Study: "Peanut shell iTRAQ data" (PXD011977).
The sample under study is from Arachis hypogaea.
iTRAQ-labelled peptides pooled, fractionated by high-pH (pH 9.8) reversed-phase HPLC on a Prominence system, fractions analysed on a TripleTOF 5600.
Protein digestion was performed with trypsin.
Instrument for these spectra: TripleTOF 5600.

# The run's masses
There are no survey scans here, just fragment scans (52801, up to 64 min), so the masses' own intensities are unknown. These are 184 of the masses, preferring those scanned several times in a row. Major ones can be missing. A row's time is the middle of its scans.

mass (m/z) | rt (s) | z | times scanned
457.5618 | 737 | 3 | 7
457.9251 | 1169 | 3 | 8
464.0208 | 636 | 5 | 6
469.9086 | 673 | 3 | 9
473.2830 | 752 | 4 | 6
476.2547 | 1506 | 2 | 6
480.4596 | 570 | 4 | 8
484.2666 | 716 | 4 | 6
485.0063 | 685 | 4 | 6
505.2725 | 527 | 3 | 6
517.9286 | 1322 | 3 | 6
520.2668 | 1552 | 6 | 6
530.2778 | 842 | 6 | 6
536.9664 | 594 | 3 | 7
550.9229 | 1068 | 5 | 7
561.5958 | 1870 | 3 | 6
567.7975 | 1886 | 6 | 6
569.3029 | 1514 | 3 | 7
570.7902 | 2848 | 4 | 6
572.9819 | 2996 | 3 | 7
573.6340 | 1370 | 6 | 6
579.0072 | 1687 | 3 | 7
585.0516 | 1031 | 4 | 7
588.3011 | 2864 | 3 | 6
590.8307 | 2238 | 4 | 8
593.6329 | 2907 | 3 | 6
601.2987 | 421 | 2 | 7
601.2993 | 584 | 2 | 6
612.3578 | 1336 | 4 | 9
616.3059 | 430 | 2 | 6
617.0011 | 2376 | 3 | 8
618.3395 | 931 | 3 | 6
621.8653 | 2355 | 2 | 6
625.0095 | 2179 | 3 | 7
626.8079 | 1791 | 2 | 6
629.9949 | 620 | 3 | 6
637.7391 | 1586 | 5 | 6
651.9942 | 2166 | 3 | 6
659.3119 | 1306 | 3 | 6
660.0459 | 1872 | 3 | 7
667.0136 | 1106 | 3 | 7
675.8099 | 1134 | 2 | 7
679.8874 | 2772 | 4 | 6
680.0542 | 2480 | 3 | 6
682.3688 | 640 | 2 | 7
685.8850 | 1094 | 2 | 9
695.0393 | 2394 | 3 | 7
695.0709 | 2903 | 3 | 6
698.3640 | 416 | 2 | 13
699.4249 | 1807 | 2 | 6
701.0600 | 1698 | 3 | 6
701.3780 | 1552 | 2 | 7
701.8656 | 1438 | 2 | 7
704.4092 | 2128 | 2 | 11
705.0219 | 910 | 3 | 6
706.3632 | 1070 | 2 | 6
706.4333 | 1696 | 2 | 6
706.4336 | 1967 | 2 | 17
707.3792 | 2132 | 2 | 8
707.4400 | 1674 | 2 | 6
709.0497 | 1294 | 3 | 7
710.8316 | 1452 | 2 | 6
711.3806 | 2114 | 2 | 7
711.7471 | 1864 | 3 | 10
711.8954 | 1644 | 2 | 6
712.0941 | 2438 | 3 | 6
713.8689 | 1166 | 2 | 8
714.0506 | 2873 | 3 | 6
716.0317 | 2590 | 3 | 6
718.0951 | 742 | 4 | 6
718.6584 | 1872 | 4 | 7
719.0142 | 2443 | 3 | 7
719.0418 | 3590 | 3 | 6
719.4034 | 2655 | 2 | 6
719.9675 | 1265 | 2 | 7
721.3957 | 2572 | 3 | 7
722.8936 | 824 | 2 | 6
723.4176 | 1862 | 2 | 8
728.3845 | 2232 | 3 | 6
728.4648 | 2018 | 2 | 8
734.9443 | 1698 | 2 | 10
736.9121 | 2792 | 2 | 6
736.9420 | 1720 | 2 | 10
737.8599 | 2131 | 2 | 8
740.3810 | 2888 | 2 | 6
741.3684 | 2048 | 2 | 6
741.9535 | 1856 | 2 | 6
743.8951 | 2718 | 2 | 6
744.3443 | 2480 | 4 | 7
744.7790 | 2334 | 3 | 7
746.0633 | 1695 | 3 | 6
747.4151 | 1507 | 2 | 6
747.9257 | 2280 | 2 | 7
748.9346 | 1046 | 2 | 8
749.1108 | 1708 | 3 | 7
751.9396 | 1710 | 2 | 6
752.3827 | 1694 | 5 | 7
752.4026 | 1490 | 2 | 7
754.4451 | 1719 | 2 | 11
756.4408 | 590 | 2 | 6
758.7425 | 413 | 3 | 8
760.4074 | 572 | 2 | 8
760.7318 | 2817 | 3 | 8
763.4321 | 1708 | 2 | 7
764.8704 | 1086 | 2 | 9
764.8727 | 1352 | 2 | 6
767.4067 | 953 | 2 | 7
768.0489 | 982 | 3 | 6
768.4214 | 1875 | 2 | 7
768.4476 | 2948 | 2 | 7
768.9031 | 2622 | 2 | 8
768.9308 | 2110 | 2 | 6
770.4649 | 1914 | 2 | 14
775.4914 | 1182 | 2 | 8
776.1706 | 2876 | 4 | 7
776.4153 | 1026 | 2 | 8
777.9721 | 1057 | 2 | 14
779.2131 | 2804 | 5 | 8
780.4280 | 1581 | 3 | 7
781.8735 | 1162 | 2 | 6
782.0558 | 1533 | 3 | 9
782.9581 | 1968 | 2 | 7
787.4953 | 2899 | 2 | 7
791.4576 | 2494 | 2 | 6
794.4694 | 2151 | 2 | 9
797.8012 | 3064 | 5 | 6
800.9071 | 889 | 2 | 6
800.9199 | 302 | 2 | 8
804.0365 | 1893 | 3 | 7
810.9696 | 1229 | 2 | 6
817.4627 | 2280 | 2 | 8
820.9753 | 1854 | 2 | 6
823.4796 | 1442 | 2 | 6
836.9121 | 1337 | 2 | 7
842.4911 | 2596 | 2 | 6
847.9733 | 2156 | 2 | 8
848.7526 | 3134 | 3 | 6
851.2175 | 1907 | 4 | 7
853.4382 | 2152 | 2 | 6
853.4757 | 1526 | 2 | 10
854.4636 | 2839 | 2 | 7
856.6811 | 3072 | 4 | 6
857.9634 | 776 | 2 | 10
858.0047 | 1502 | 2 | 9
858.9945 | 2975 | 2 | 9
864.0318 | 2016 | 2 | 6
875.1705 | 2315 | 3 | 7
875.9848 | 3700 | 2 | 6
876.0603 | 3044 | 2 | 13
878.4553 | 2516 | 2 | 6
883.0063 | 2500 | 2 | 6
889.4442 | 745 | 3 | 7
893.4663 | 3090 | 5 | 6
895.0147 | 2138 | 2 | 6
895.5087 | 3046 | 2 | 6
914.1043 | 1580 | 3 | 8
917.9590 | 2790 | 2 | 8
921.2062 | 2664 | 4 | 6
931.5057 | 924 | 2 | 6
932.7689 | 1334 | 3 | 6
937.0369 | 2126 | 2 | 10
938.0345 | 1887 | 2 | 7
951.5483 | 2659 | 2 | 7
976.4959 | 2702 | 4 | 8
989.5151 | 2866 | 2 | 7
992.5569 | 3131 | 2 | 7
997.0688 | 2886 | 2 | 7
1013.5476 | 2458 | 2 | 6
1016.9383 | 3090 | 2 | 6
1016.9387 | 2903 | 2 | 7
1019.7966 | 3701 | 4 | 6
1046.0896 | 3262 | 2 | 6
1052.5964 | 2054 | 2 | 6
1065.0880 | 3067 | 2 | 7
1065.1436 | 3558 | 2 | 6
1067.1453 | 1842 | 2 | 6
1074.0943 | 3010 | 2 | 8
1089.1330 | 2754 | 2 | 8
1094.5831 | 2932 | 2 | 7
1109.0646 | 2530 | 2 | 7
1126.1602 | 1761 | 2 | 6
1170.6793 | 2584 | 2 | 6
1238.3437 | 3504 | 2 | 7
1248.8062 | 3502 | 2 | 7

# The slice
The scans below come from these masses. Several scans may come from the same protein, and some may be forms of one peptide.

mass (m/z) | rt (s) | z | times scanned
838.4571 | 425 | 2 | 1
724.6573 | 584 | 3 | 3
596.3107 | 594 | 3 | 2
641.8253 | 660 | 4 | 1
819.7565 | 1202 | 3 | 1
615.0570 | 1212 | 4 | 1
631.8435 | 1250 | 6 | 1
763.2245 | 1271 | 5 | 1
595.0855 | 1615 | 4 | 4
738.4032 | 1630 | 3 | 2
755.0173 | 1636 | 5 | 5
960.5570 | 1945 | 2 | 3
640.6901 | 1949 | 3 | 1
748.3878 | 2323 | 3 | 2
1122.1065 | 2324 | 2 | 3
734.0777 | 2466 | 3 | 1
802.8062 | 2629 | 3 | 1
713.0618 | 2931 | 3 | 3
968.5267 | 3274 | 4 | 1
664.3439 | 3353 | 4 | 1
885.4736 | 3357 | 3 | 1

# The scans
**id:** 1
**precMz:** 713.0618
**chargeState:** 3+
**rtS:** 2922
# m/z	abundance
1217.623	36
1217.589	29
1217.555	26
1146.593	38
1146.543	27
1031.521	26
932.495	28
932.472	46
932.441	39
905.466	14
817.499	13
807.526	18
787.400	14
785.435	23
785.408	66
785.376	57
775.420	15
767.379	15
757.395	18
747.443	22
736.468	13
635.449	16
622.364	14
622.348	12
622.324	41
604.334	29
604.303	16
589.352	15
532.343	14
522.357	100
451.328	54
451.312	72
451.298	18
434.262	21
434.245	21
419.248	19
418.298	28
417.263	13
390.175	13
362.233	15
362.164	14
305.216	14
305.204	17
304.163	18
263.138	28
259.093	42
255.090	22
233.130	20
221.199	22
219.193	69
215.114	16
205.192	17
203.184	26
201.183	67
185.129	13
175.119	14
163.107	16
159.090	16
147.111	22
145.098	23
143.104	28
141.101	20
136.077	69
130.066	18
Top hit: (itraq8)-ESTYFVDAIATIAK(itraq8) - 0.99
Peaks accounted for:
136.08 Y immonium
305.22 tag ion
434.26 b1
451.31 y1
522.36 y2
604.33 b3-H2O
622.32 b3
635.45 y3
767.38 b4-H2O
785.41 b4
807.53 y5
932.47 b5
1031.52 b6
1146.54 b7
1217.59 b8

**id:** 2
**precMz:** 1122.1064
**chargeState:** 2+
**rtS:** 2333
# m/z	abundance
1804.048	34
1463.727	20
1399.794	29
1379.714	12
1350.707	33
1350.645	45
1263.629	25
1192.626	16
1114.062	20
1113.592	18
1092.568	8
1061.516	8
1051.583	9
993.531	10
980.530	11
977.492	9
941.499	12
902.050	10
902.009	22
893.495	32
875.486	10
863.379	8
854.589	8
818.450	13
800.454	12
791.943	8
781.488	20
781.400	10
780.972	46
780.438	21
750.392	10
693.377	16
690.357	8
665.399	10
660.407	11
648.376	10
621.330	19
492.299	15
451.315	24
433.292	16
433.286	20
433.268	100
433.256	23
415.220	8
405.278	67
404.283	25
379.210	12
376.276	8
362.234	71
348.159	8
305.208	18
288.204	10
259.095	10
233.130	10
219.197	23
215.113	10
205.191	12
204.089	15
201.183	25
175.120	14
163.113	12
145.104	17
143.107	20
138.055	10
Top hit: (itraq8)-GAPYSISATNLNEELFGR - 0.99
Peaks accounted for:
175.12 y1
215.11 y2-NH3
362.23 b1
379.21 y3
405.28 a2
433.27 b2
492.30 y4
621.33 y5
693.38 b4
750.39 y6
875.49 b6-H2O
893.50 b6
977.49 y8
980.53 b7
1051.58 b8
1113.59 precursor-NH3++
1263.63 y11
1350.65 y12
1379.71 b11
1463.73 y13

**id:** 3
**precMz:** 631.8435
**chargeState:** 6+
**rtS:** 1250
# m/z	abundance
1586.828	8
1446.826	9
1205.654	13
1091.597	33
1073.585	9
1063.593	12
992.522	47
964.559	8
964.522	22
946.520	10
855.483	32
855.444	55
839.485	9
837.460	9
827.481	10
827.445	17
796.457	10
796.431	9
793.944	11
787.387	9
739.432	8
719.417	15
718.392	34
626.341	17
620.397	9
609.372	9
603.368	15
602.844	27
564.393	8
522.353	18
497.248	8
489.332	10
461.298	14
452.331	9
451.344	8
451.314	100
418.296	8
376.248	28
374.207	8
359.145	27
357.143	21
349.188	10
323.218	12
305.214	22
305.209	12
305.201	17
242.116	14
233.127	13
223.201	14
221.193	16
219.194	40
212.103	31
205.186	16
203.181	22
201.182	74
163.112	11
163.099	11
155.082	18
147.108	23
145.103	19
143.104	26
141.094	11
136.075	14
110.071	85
Top hit: (itraq8)-ALNDHHVLLEGTLLK(itraq8)PNM(ox)VTPGSDSAK(itraq8) - 0.85
Peaks accounted for:
110.07 H immonium
305.20 y3++
305.21 tag ion
376.25 b1
451.31 y1
489.33 b2
522.35 y2
602.84 b8++
603.37 b3
718.39 b4
793.94 b12-H2O++
837.46 b5-H2O
964.52 a6
992.52 b6
1063.59 a7
1073.59 b7-H2O
1091.60 b7
1446.83 b10
1586.83 b12-H2O

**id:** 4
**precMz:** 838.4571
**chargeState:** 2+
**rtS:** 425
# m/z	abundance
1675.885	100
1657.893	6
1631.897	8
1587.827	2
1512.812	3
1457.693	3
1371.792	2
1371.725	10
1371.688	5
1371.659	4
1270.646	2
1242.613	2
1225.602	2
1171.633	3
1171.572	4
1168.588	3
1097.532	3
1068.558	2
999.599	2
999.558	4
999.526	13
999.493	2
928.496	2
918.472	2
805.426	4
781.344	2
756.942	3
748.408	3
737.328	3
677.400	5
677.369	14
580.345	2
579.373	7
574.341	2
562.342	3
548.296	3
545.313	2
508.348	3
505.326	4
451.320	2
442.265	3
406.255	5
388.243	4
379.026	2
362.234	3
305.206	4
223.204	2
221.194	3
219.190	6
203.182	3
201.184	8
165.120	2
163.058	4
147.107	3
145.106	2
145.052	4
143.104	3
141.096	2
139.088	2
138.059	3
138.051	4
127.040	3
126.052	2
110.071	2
Top hit: (itraq8)-TVGN(deam)AGYEAGK(itraq8) - 0.99
Peaks accounted for:
406.26 b1
451.32 y1
505.33 b2
562.34 b3
579.37 y3
677.37 b4
748.41 b5
805.43 b6
928.50 y6
999.53 y7
1097.53 b8
1168.59 b9
1171.57 y9
1225.60 b10
1270.65 y10

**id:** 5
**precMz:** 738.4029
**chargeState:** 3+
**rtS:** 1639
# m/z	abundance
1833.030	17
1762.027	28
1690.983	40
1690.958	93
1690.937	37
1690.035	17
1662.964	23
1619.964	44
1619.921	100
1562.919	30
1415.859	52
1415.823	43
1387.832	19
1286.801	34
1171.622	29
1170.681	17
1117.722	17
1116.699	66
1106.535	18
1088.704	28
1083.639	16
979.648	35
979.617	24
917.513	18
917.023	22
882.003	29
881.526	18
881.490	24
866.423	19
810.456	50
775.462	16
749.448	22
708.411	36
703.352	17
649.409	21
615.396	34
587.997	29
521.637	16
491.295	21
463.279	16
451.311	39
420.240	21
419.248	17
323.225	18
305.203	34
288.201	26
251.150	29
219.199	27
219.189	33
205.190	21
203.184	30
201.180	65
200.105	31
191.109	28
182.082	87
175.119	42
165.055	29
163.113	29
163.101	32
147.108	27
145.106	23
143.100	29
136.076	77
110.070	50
Top hit: (itraq8)-K(itraq8)LEHLGEFGAAAAGAY - 0.99
Peaks accounted for:
110.07 H immonium
136.08 Y immonium
182.08 y1
200.11 int. GAA
615.40 b5++
810.46 b9++
881.53 b11++
917.02 b12++
979.65 b3
1088.70 a4
1116.70 b4
1286.80 b6
1415.86 b7
1562.92 b8
1619.92 b9
1690.98 b10
1762.03 b11
1833.03 b12

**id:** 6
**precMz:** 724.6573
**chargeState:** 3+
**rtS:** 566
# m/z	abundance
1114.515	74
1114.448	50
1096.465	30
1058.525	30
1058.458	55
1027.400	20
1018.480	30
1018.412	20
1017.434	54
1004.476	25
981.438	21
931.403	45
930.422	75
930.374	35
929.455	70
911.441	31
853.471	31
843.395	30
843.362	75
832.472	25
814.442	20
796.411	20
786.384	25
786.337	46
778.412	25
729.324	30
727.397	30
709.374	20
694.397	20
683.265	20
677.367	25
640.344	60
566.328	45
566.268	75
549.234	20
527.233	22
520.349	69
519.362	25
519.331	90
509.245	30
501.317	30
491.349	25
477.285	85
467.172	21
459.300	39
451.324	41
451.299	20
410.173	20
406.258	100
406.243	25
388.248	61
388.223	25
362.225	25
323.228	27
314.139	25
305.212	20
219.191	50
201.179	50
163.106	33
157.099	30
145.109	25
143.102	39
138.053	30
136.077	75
Top hit: (itraq8)-TAYSSDEPSSGGYGGGYGR - 0.99
Peaks accounted for:
136.08 Y immonium
305.21 tag ion
406.26 b1
509.25 y5
549.23 y6-NH3
566.27 y6
709.37 b4-H2O
727.40 b4
729.32 y7
786.34 y8
796.41 b5-H2O
843.36 y9
911.44 b6-H2O
929.46 b6
930.42 y10
1017.43 y11
1096.47 y12-H2O

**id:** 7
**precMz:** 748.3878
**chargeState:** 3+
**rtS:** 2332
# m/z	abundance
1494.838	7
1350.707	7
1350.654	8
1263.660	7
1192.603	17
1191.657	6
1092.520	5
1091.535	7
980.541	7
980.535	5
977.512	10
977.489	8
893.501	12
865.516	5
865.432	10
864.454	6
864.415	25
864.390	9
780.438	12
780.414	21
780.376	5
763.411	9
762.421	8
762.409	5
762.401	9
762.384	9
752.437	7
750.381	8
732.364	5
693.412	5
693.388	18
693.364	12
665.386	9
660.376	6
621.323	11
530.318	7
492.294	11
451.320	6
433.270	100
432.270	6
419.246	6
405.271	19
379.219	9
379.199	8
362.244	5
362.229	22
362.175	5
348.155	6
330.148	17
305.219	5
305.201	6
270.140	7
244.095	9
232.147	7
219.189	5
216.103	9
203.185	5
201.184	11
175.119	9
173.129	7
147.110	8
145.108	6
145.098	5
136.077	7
The same neutral mass as scan 2, at another charge and at about the same time. The peaks in common include that scan's b4, b6, b7, y1, y4, y6, y8 and y12.
Top hit: (itraq8)-GAPYSISATNLNEELFGR - 0.99
Peaks accounted for:
136.08 Y immonium
175.12 y1
348.16 int. PYS
362.23 b1
405.27 a2
433.27 b2
492.29 y4
530.32 b3
665.39 a4
693.39 b4
732.36 y13++
750.38 y6
762.41 b5-H2O
780.41 b5
864.42 y7
893.50 b6
977.51 y8
980.54 b7
1091.54 y9
1192.60 y10
1350.65 y12

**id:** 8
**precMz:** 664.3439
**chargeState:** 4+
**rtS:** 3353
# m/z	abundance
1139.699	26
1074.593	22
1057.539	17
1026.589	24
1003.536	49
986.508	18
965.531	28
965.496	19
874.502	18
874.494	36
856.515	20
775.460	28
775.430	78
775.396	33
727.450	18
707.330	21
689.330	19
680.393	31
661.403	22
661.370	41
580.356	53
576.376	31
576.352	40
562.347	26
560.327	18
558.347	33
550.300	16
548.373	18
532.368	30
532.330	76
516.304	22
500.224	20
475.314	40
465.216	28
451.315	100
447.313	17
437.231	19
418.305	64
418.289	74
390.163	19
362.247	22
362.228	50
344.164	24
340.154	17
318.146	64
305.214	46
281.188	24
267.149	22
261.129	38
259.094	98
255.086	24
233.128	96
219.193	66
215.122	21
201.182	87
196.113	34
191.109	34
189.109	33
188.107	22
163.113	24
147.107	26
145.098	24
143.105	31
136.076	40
Top hit: (itraq8)-INENVEAPYGFLEFFEK(itraq8) - 0.99
Peaks accounted for:
136.08 Y immonium
418.29 b1
451.32 y1
532.33 b2
550.30 y6-NH3++
562.35 y2-H2O
580.36 y2
661.37 b3
775.43 b4
874.49 b5
986.51 b6-NH3
1003.54 b6
1057.54 b7-NH3
1074.59 b7

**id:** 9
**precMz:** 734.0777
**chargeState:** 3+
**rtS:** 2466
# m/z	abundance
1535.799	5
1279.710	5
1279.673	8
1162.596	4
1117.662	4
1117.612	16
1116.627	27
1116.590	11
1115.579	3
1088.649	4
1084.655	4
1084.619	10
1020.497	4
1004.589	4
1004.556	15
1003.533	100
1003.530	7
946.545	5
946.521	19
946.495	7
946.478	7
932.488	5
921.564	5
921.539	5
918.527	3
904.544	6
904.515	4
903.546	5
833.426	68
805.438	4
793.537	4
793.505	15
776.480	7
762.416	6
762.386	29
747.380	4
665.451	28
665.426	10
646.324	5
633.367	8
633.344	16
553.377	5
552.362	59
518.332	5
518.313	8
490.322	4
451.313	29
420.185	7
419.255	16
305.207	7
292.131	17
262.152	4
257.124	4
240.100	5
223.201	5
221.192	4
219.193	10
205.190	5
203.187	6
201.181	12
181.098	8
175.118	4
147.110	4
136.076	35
Top hit: (itraq8)-NVDEALGIYQQLTK(itraq8) - 0.99
Peaks accounted for:
136.08 Y immonium
257.12 int. QQ
419.26 b1
420.19 int. YQQ
451.31 y1
490.32 a2
518.33 b2
552.36 y2
633.34 b3
665.45 y3
762.39 b4
776.48 y4-NH3
793.51 y4
805.44 a5
833.43 b5
903.55 y5-H2O
904.54 y5-NH3
921.56 y5
946.52 b6
1003.53 b7
1084.62 y6
1116.63 b8
1279.67 b9
1535.80 b11

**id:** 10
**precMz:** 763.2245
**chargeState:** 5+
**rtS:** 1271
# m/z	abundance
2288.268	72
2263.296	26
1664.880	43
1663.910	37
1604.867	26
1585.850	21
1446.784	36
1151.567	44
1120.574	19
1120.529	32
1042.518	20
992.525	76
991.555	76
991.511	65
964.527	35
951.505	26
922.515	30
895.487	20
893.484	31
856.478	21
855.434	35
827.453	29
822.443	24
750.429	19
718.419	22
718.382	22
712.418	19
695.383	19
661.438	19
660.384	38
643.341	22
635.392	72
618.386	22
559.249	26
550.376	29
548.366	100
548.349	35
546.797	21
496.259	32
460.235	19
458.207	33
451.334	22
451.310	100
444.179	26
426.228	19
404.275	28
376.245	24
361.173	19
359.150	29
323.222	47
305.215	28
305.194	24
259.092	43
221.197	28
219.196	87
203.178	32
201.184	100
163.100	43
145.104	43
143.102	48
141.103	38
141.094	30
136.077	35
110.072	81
Top hit: (itraq8)-ALNDHHVLLEGTLLK(itraq8)PNM(ox)VTPGSDSPK(itraq8) - 0.90
Peaks accounted for:
110.07 H immonium
376.25 b1
451.31 y1
496.26 y7++
546.80 y8++
548.37 y2
559.25 int. PNM(ox)VT
618.39 y3-NH3
635.39 y3
750.43 y4
991.56 y7
992.53 b6
1446.78 b10
1604.87 b12
2263.30 b15

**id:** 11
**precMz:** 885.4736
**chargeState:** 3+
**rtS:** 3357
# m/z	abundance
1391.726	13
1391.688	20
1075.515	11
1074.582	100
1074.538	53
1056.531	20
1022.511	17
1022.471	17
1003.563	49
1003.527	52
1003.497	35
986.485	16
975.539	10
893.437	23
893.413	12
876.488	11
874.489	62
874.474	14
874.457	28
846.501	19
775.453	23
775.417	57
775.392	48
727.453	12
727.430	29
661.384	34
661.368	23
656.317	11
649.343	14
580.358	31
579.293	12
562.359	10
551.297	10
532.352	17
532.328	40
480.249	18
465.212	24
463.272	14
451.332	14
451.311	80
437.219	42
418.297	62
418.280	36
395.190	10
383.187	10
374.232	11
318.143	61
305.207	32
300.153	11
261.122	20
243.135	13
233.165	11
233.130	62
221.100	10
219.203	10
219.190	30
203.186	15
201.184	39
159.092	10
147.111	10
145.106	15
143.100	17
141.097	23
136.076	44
Same neutral mass as scan 8, in a different charge state and at about the same time. The peaks in common include that scan's b1, b3, b4, b5, b6, b7, y1 and y2.
Top hit: (itraq8)-INENVEAPYGFLEFFEK(itraq8) - 0.99
Peaks accounted for:
136.08 Y immonium
300.15 int. VEA
318.14 int. PYG
418.30 b1
451.31 y1
465.21 int. PYGF
562.36 y2-H2O
580.36 y2
661.38 b3
727.43 y3
775.42 b4
846.50 a5
874.49 b5
975.54 a6
1003.53 b6
1074.58 b7
1391.73 b10

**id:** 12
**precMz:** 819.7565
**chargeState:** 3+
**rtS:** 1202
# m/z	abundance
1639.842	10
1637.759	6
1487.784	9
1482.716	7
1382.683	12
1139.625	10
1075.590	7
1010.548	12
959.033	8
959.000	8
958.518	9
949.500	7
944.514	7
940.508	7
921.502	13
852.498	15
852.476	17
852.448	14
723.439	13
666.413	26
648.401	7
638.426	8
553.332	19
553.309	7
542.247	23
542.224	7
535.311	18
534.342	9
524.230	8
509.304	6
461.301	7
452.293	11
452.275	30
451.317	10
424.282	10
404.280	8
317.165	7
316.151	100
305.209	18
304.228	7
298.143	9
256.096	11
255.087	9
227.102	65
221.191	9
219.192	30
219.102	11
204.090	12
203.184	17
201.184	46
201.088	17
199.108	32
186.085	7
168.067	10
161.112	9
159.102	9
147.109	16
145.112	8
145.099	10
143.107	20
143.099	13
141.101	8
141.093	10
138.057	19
Top hit: (itraq8)-FTLGESAENETK(itraq8)PEPEA - 0.99
Peaks accounted for:
201.09 y2-H2O
298.14 y3-H2O
316.15 y3
424.28 a1
452.28 b1
524.23 y5-H2O
535.31 b2-H2O
542.25 y5
553.33 b2
638.43 a3
648.40 b3-H2O
666.41 b3
723.44 b4
852.48 b5
921.50 b6-H2O
949.50 b12-H2O++
958.52 b12++
1010.55 b7
1075.59 y7
1382.68 b10

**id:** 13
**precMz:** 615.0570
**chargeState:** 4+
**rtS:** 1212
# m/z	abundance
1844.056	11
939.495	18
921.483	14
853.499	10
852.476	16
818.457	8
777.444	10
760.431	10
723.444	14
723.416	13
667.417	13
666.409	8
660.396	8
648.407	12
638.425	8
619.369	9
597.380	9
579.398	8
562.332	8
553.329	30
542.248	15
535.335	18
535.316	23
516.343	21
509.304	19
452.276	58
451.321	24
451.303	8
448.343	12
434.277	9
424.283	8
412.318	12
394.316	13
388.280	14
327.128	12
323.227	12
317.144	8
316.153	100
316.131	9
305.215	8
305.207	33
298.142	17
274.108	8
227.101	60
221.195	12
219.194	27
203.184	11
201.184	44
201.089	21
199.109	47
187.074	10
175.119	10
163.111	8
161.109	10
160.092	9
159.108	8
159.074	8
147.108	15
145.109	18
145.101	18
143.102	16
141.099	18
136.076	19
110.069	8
Same neutral mass as scan 12, at another charge and at about the same time. Shared peaks include that scan's b1, b2, b3, b4, b5, y3 and y5.
Top hit: (itraq8)-FTLGESAENETK(itraq8)PEPEA - 0.99
Peaks accounted for:
201.09 y2-H2O
298.14 y3-H2O
305.22 tag ion
316.15 y3
424.28 a1
452.28 b1
535.32 b2-H2O
542.25 y5
553.33 b2
638.43 a3
648.41 b3-H2O
666.41 b3
723.44 b4
777.44 int. NETK(itraq8)
852.48 b5
921.48 b6-H2O
939.50 b6

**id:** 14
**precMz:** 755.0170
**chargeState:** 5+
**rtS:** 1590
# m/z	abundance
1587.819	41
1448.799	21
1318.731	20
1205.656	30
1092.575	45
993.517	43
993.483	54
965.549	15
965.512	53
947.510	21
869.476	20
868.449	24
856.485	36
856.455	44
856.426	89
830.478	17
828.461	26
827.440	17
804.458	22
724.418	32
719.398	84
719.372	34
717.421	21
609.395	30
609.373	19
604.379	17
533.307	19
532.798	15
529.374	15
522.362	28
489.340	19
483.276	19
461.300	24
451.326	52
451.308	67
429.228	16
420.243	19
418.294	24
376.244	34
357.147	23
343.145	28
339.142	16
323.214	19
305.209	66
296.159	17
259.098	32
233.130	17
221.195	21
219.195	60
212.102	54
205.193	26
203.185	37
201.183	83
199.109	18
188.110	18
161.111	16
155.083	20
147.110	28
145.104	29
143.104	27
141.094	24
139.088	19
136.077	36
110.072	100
Against scan 3, this peptide measures about 14.97 Da lighter. Shared peaks include scan 3's b1, b2, y1 and y2.
Top hit: (itraq8)-ALN(deam)DHHVLLEGTLLK(itraq8)PNMVTPGSDSAK(itraq8) - 0.95
Peaks accounted for:
110.07 H immonium
343.15 int. PNM
376.24 b1
451.33 y1
483.28 y7++
489.34 b2
522.36 y2
609.40 y3
719.40 b4
724.42 y4
828.46 a5
856.46 b5
869.48 b18+++
947.51 y7-H2O
965.51 y7
993.52 b6
1092.58 b7
1205.66 b8
1318.73 b9
1587.82 b12-H2O

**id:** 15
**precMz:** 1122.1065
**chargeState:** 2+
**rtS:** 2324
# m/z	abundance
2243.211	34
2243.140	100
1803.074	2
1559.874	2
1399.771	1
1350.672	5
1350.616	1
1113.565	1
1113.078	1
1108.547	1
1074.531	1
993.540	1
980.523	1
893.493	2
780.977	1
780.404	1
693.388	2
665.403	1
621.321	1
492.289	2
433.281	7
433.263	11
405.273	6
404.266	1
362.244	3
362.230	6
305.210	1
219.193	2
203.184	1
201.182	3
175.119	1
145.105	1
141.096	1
Same precursor as scan 2 and at about the same time. Recurring here: that scan's b2, b4, b6, b7, y1, y4, y5 and y12.
Top hit: (itraq8)-GAPYSISATNLNEELFGR - 0.90
Peaks accounted for:
175.12 y1
305.21 tag ion
362.23 b1
405.27 a2
433.26 b2
492.29 y4
621.32 y5
693.39 b4
780.40 b5
893.49 b6
980.52 b7
1074.53 y9-NH3
1113.08 precursor-H2O++
1113.57 precursor-NH3++
1350.67 y12
2243.14 precursor

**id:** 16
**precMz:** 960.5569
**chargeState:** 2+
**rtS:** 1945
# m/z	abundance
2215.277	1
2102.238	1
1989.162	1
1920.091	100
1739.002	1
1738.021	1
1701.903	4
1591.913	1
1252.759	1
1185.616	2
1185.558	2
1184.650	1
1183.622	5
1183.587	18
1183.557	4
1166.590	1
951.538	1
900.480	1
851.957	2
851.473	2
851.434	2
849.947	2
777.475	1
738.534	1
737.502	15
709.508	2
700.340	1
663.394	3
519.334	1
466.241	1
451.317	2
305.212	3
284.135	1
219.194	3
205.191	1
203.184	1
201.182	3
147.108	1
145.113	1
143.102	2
Top hit: (itraq8)-K(itraq8)PWSLSFSFGR - 0.90
Peaks accounted for:
305.21 tag ion
466.24 y4
700.34 y6
709.51 a1
737.50 b1
951.54 precursor-H2O++
1183.59 y10
1920.09 precursor

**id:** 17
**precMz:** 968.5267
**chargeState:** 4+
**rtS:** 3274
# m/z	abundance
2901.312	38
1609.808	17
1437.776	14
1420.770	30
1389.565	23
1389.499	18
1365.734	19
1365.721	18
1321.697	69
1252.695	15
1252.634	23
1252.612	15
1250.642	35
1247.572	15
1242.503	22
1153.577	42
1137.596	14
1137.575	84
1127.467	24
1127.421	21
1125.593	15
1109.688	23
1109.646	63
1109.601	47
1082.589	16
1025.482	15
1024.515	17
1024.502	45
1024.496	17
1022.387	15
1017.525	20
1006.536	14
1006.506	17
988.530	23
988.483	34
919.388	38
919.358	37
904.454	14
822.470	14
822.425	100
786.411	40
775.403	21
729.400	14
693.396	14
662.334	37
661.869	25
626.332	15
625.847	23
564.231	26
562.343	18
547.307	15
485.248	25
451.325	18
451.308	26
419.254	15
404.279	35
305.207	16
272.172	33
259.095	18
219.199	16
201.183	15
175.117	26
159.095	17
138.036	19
Top hit: (itraq8)-HAGDLGNIVANADGVAEATIVDNQIPLIGPNSVVGR - 0.60
Peaks accounted for:
175.12 y1
485.25 b7++
1082.59 b8
1252.63 b23-H2O++
1252.70 b10
1420.77 b12-NH3
1437.78 b12
1609.81 b14

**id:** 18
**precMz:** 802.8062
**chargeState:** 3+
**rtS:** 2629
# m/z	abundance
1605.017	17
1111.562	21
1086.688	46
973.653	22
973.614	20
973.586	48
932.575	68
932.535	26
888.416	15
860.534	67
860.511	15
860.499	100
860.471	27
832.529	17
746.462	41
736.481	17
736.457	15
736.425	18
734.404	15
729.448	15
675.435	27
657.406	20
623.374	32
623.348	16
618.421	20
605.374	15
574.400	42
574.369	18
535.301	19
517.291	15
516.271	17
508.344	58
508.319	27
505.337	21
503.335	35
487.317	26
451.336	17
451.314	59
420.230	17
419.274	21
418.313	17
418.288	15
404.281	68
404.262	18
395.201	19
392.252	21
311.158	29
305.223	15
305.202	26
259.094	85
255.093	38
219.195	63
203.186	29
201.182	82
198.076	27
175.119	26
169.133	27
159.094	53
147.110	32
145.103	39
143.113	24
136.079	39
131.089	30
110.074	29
Top hit: (itraq8)-VVATANILESATPVIDGK(itraq8) - 0.99
Peaks accounted for:
404.28 b1
451.31 y1
508.34 y2
623.37 y3
675.44 b4
736.46 y4
746.46 b5
860.51 b6
932.58 y6
973.59 b7
1086.69 b8

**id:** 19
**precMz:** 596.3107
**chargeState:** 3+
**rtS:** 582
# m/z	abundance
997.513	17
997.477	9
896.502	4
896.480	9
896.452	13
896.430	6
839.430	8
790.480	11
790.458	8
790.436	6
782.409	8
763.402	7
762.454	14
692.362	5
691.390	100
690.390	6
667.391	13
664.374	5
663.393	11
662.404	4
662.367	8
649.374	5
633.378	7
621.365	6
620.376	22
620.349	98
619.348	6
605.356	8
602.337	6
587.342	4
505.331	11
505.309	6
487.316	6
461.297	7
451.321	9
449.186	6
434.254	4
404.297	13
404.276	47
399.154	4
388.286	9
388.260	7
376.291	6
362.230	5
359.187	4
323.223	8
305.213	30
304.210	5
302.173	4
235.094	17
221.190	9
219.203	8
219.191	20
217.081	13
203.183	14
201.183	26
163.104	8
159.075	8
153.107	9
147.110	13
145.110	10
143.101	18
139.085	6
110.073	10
Top hit: (itraq8)-VTDAVTGGDK(itraq8)TD - 0.99
Peaks accounted for:
159.08 int. TG
217.08 y2-H2O
235.09 y2
305.21 tag ion
376.29 a1
404.28 b1
487.32 b2-H2O
505.33 b2
602.34 b3-H2O
605.36 int. GDK(itraq8)
620.35 b3
649.37 y3-H2O
663.39 a4
667.39 y3
691.39 b4
692.36 y11++
782.41 y4
790.46 b5
839.43 y5
896.45 y6
997.51 y7

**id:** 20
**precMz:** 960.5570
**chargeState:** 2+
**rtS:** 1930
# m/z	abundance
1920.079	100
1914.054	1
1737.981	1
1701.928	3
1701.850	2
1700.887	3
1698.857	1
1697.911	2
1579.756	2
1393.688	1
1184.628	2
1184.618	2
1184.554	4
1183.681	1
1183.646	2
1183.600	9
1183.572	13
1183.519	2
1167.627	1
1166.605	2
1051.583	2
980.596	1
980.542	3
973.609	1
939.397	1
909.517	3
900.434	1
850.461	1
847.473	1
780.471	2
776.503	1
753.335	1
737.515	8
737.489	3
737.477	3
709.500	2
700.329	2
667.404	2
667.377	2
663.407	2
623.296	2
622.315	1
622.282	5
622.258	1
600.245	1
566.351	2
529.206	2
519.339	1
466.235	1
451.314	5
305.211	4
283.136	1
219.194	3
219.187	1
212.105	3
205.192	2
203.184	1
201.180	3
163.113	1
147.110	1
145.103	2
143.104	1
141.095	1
The same precursor as scan 16 and at about the same time. Shared peaks include that scan's b1, y4, y6 and y10.
Top hit: (itraq8)-K(itraq8)PWSLSFSFGR - 0.90
Peaks accounted for:
305.21 tag ion
466.24 y4
700.33 y6
737.52 b1
1183.60 y10

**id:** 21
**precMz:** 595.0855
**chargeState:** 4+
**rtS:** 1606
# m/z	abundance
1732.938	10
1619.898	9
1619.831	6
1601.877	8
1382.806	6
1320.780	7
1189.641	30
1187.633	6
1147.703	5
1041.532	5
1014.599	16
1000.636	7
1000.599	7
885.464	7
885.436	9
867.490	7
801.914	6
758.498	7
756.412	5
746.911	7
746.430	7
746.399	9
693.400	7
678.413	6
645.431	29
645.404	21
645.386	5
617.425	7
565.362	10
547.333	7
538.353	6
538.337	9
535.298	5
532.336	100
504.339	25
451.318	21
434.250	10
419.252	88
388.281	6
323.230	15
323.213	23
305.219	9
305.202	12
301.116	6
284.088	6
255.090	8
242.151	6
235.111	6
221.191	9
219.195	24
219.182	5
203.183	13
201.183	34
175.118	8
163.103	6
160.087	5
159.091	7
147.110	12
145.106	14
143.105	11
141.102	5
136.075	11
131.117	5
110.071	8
Top hit: no confident match

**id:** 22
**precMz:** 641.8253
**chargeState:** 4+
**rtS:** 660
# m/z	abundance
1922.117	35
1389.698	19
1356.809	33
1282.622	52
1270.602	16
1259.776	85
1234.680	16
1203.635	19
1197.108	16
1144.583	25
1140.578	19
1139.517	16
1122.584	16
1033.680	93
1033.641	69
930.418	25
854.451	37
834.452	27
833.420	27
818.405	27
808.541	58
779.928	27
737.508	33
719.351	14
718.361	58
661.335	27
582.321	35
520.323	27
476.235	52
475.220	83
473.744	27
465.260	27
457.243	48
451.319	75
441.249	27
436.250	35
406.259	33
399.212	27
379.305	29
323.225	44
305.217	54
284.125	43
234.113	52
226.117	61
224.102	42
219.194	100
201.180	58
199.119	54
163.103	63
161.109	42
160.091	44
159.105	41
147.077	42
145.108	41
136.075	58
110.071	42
Top hit: (itraq8)-K(itraq8)APQPEPMATEDSVPGSSQ - 0.90
Peaks accounted for:
147.08 y1
475.22 y5
737.51 b1
808.54 b2
1033.68 b4
1122.58 b16++
1259.78 b6
1356.81 b7

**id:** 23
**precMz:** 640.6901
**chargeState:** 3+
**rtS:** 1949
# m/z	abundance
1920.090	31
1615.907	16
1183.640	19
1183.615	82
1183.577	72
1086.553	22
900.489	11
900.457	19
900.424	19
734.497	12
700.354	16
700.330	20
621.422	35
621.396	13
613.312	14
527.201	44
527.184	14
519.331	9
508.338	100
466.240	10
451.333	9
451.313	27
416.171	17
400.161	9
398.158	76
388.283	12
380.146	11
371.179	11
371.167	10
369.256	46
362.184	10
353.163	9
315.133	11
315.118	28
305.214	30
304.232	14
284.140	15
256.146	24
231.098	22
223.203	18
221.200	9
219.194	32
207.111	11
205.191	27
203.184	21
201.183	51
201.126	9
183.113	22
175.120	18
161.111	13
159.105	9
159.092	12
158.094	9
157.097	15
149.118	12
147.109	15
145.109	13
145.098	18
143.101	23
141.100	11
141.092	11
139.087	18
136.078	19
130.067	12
Same neutral mass as scan 16, in a different charge state and at about the same time. The peaks in common include that scan's y4, y6 and y10.
Top hit: (itraq8)-K(itraq8)PWSLSFSFGR - 0.99
Peaks accounted for:
158.09 y1-NH3
159.09 W immonium
175.12 y1
305.21 tag ion
362.18 y3-NH3
369.26 b1++
466.24 y4
613.31 y5
700.33 y6
900.46 y8
1086.55 y9
1183.58 y10
1920.09 precursor

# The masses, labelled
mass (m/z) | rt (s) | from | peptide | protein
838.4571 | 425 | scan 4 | (itraq8)-TVGN(deam)AGYEAGK(itraq8) | Uncharacterized protein (A0A6B9VBK0)
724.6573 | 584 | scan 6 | (itraq8)-TAYSSDEPSSGGYGGGYGR | a variant or close relative of Abscisic stress-ripening protein (A0A444XUG3)
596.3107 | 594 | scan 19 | (itraq8)-VTDAVTGGDK(itraq8)TD | Uncharacterized protein (A0A6B9VBK0)
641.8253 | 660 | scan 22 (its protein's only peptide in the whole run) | (itraq8)-K(itraq8)APQPEPMATEDSVPGSSQ | Uncharacterized protein (A0A445BUA6) (rests on one peptide)
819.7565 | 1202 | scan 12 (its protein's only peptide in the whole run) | (itraq8)-FTLGESAENETK(itraq8)PEPEA | EFTS (rests on one peptide)
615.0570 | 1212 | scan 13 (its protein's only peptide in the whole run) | (itraq8)-FTLGESAENETK(itraq8)PEPEA | EFTS (rests on one peptide)
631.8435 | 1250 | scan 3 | (itraq8)-ALNDHHVLLEGTLLK(itraq8)PNM(ox)VTPGSDSAK(itraq8) | Fructose-bisphosphate aldolase (T2B9M0)
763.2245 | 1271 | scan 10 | (itraq8)-ALNDHHVLLEGTLLK(itraq8)PNM(ox)VTPGSDSPK(itraq8) | a variant or close relative of Fructose-bisphosphate aldolase (T2B9M0)
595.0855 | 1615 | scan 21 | no label | -
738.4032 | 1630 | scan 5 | (itraq8)-K(itraq8)LEHLGEFGAAAAGAY | Abscisic stress-ripening protein (A0A444XUG3)
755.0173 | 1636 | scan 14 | (itraq8)-ALN(deam)DHHVLLEGTLLK(itraq8)PNMVTPGSDSAK(itraq8) | Fructose-bisphosphate aldolase (T2B9M0)
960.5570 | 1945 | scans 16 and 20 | (itraq8)-K(itraq8)PWSLSFSFGR | Fructose-bisphosphate aldolase (T2B9M0)
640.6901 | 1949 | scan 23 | (itraq8)-K(itraq8)PWSLSFSFGR | Fructose-bisphosphate aldolase (T2B9M0)
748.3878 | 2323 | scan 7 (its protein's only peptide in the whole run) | (itraq8)-GAPYSISATNLNEELFGR | RNase H type-1 domain-containing protein (A0A445D0R4) (rests on one peptide)
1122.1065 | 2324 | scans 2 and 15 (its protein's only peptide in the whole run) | (itraq8)-GAPYSISATNLNEELFGR | RNase H type-1 domain-containing protein (A0A445D0R4) (rests on one peptide)
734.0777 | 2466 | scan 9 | (itraq8)-NVDEALGIYQQLTK(itraq8) | Uncharacterized protein (A0A444ZT03)
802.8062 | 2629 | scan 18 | (itraq8)-VVATANILESATPVIDGK(itraq8) | 23 kDa subunit of oxygen evolving system of photosystem II (A0A445C3W5)
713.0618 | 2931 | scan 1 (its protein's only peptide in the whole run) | (itraq8)-ESTYFVDAIATIAK(itraq8) | Methyltransferase (A0A444WVK0) (rests on one peptide)
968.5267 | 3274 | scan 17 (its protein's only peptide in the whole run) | (itraq8)-HAGDLGNIVANADGVAEATIVDNQIPLIGPNSVVGR (uncertain) | Superoxide dismutase [Cu-Zn] (A0A445BW45), if the peptide is right (rests on one peptide)
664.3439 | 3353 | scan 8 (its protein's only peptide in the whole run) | (itraq8)-INENVEAPYGFLEFFEK(itraq8) | a variant or close relative of Bet v I/Major latex protein domain-containing protein (A0A445C4W0) (rests on one peptide)
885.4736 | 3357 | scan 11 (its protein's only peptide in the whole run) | (itraq8)-INENVEAPYGFLEFFEK(itraq8) | a variant or close relative of Bet v I/Major latex protein domain-containing protein (A0A445C4W0) (rests on one peptide)

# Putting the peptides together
- Scans 3, 10, 14, 16, 20 and 23: 3 peptides of Fructose-bisphosphate aldolase (Ahy_A07g032979, T2B9M0) or of its close relatives.
- Scans 4 and 19: 2 peptides of Uncharacterized protein (DS421_19g665770, A0A6B9VBK0). These scans cover residues 88-98 and 144-155 of its 155 residues.
- Scans 5 and 6: 2 peptides of Abscisic stress-ripening protein (Ahy_B09g099345, A0A444XUG3) or of its close relatives.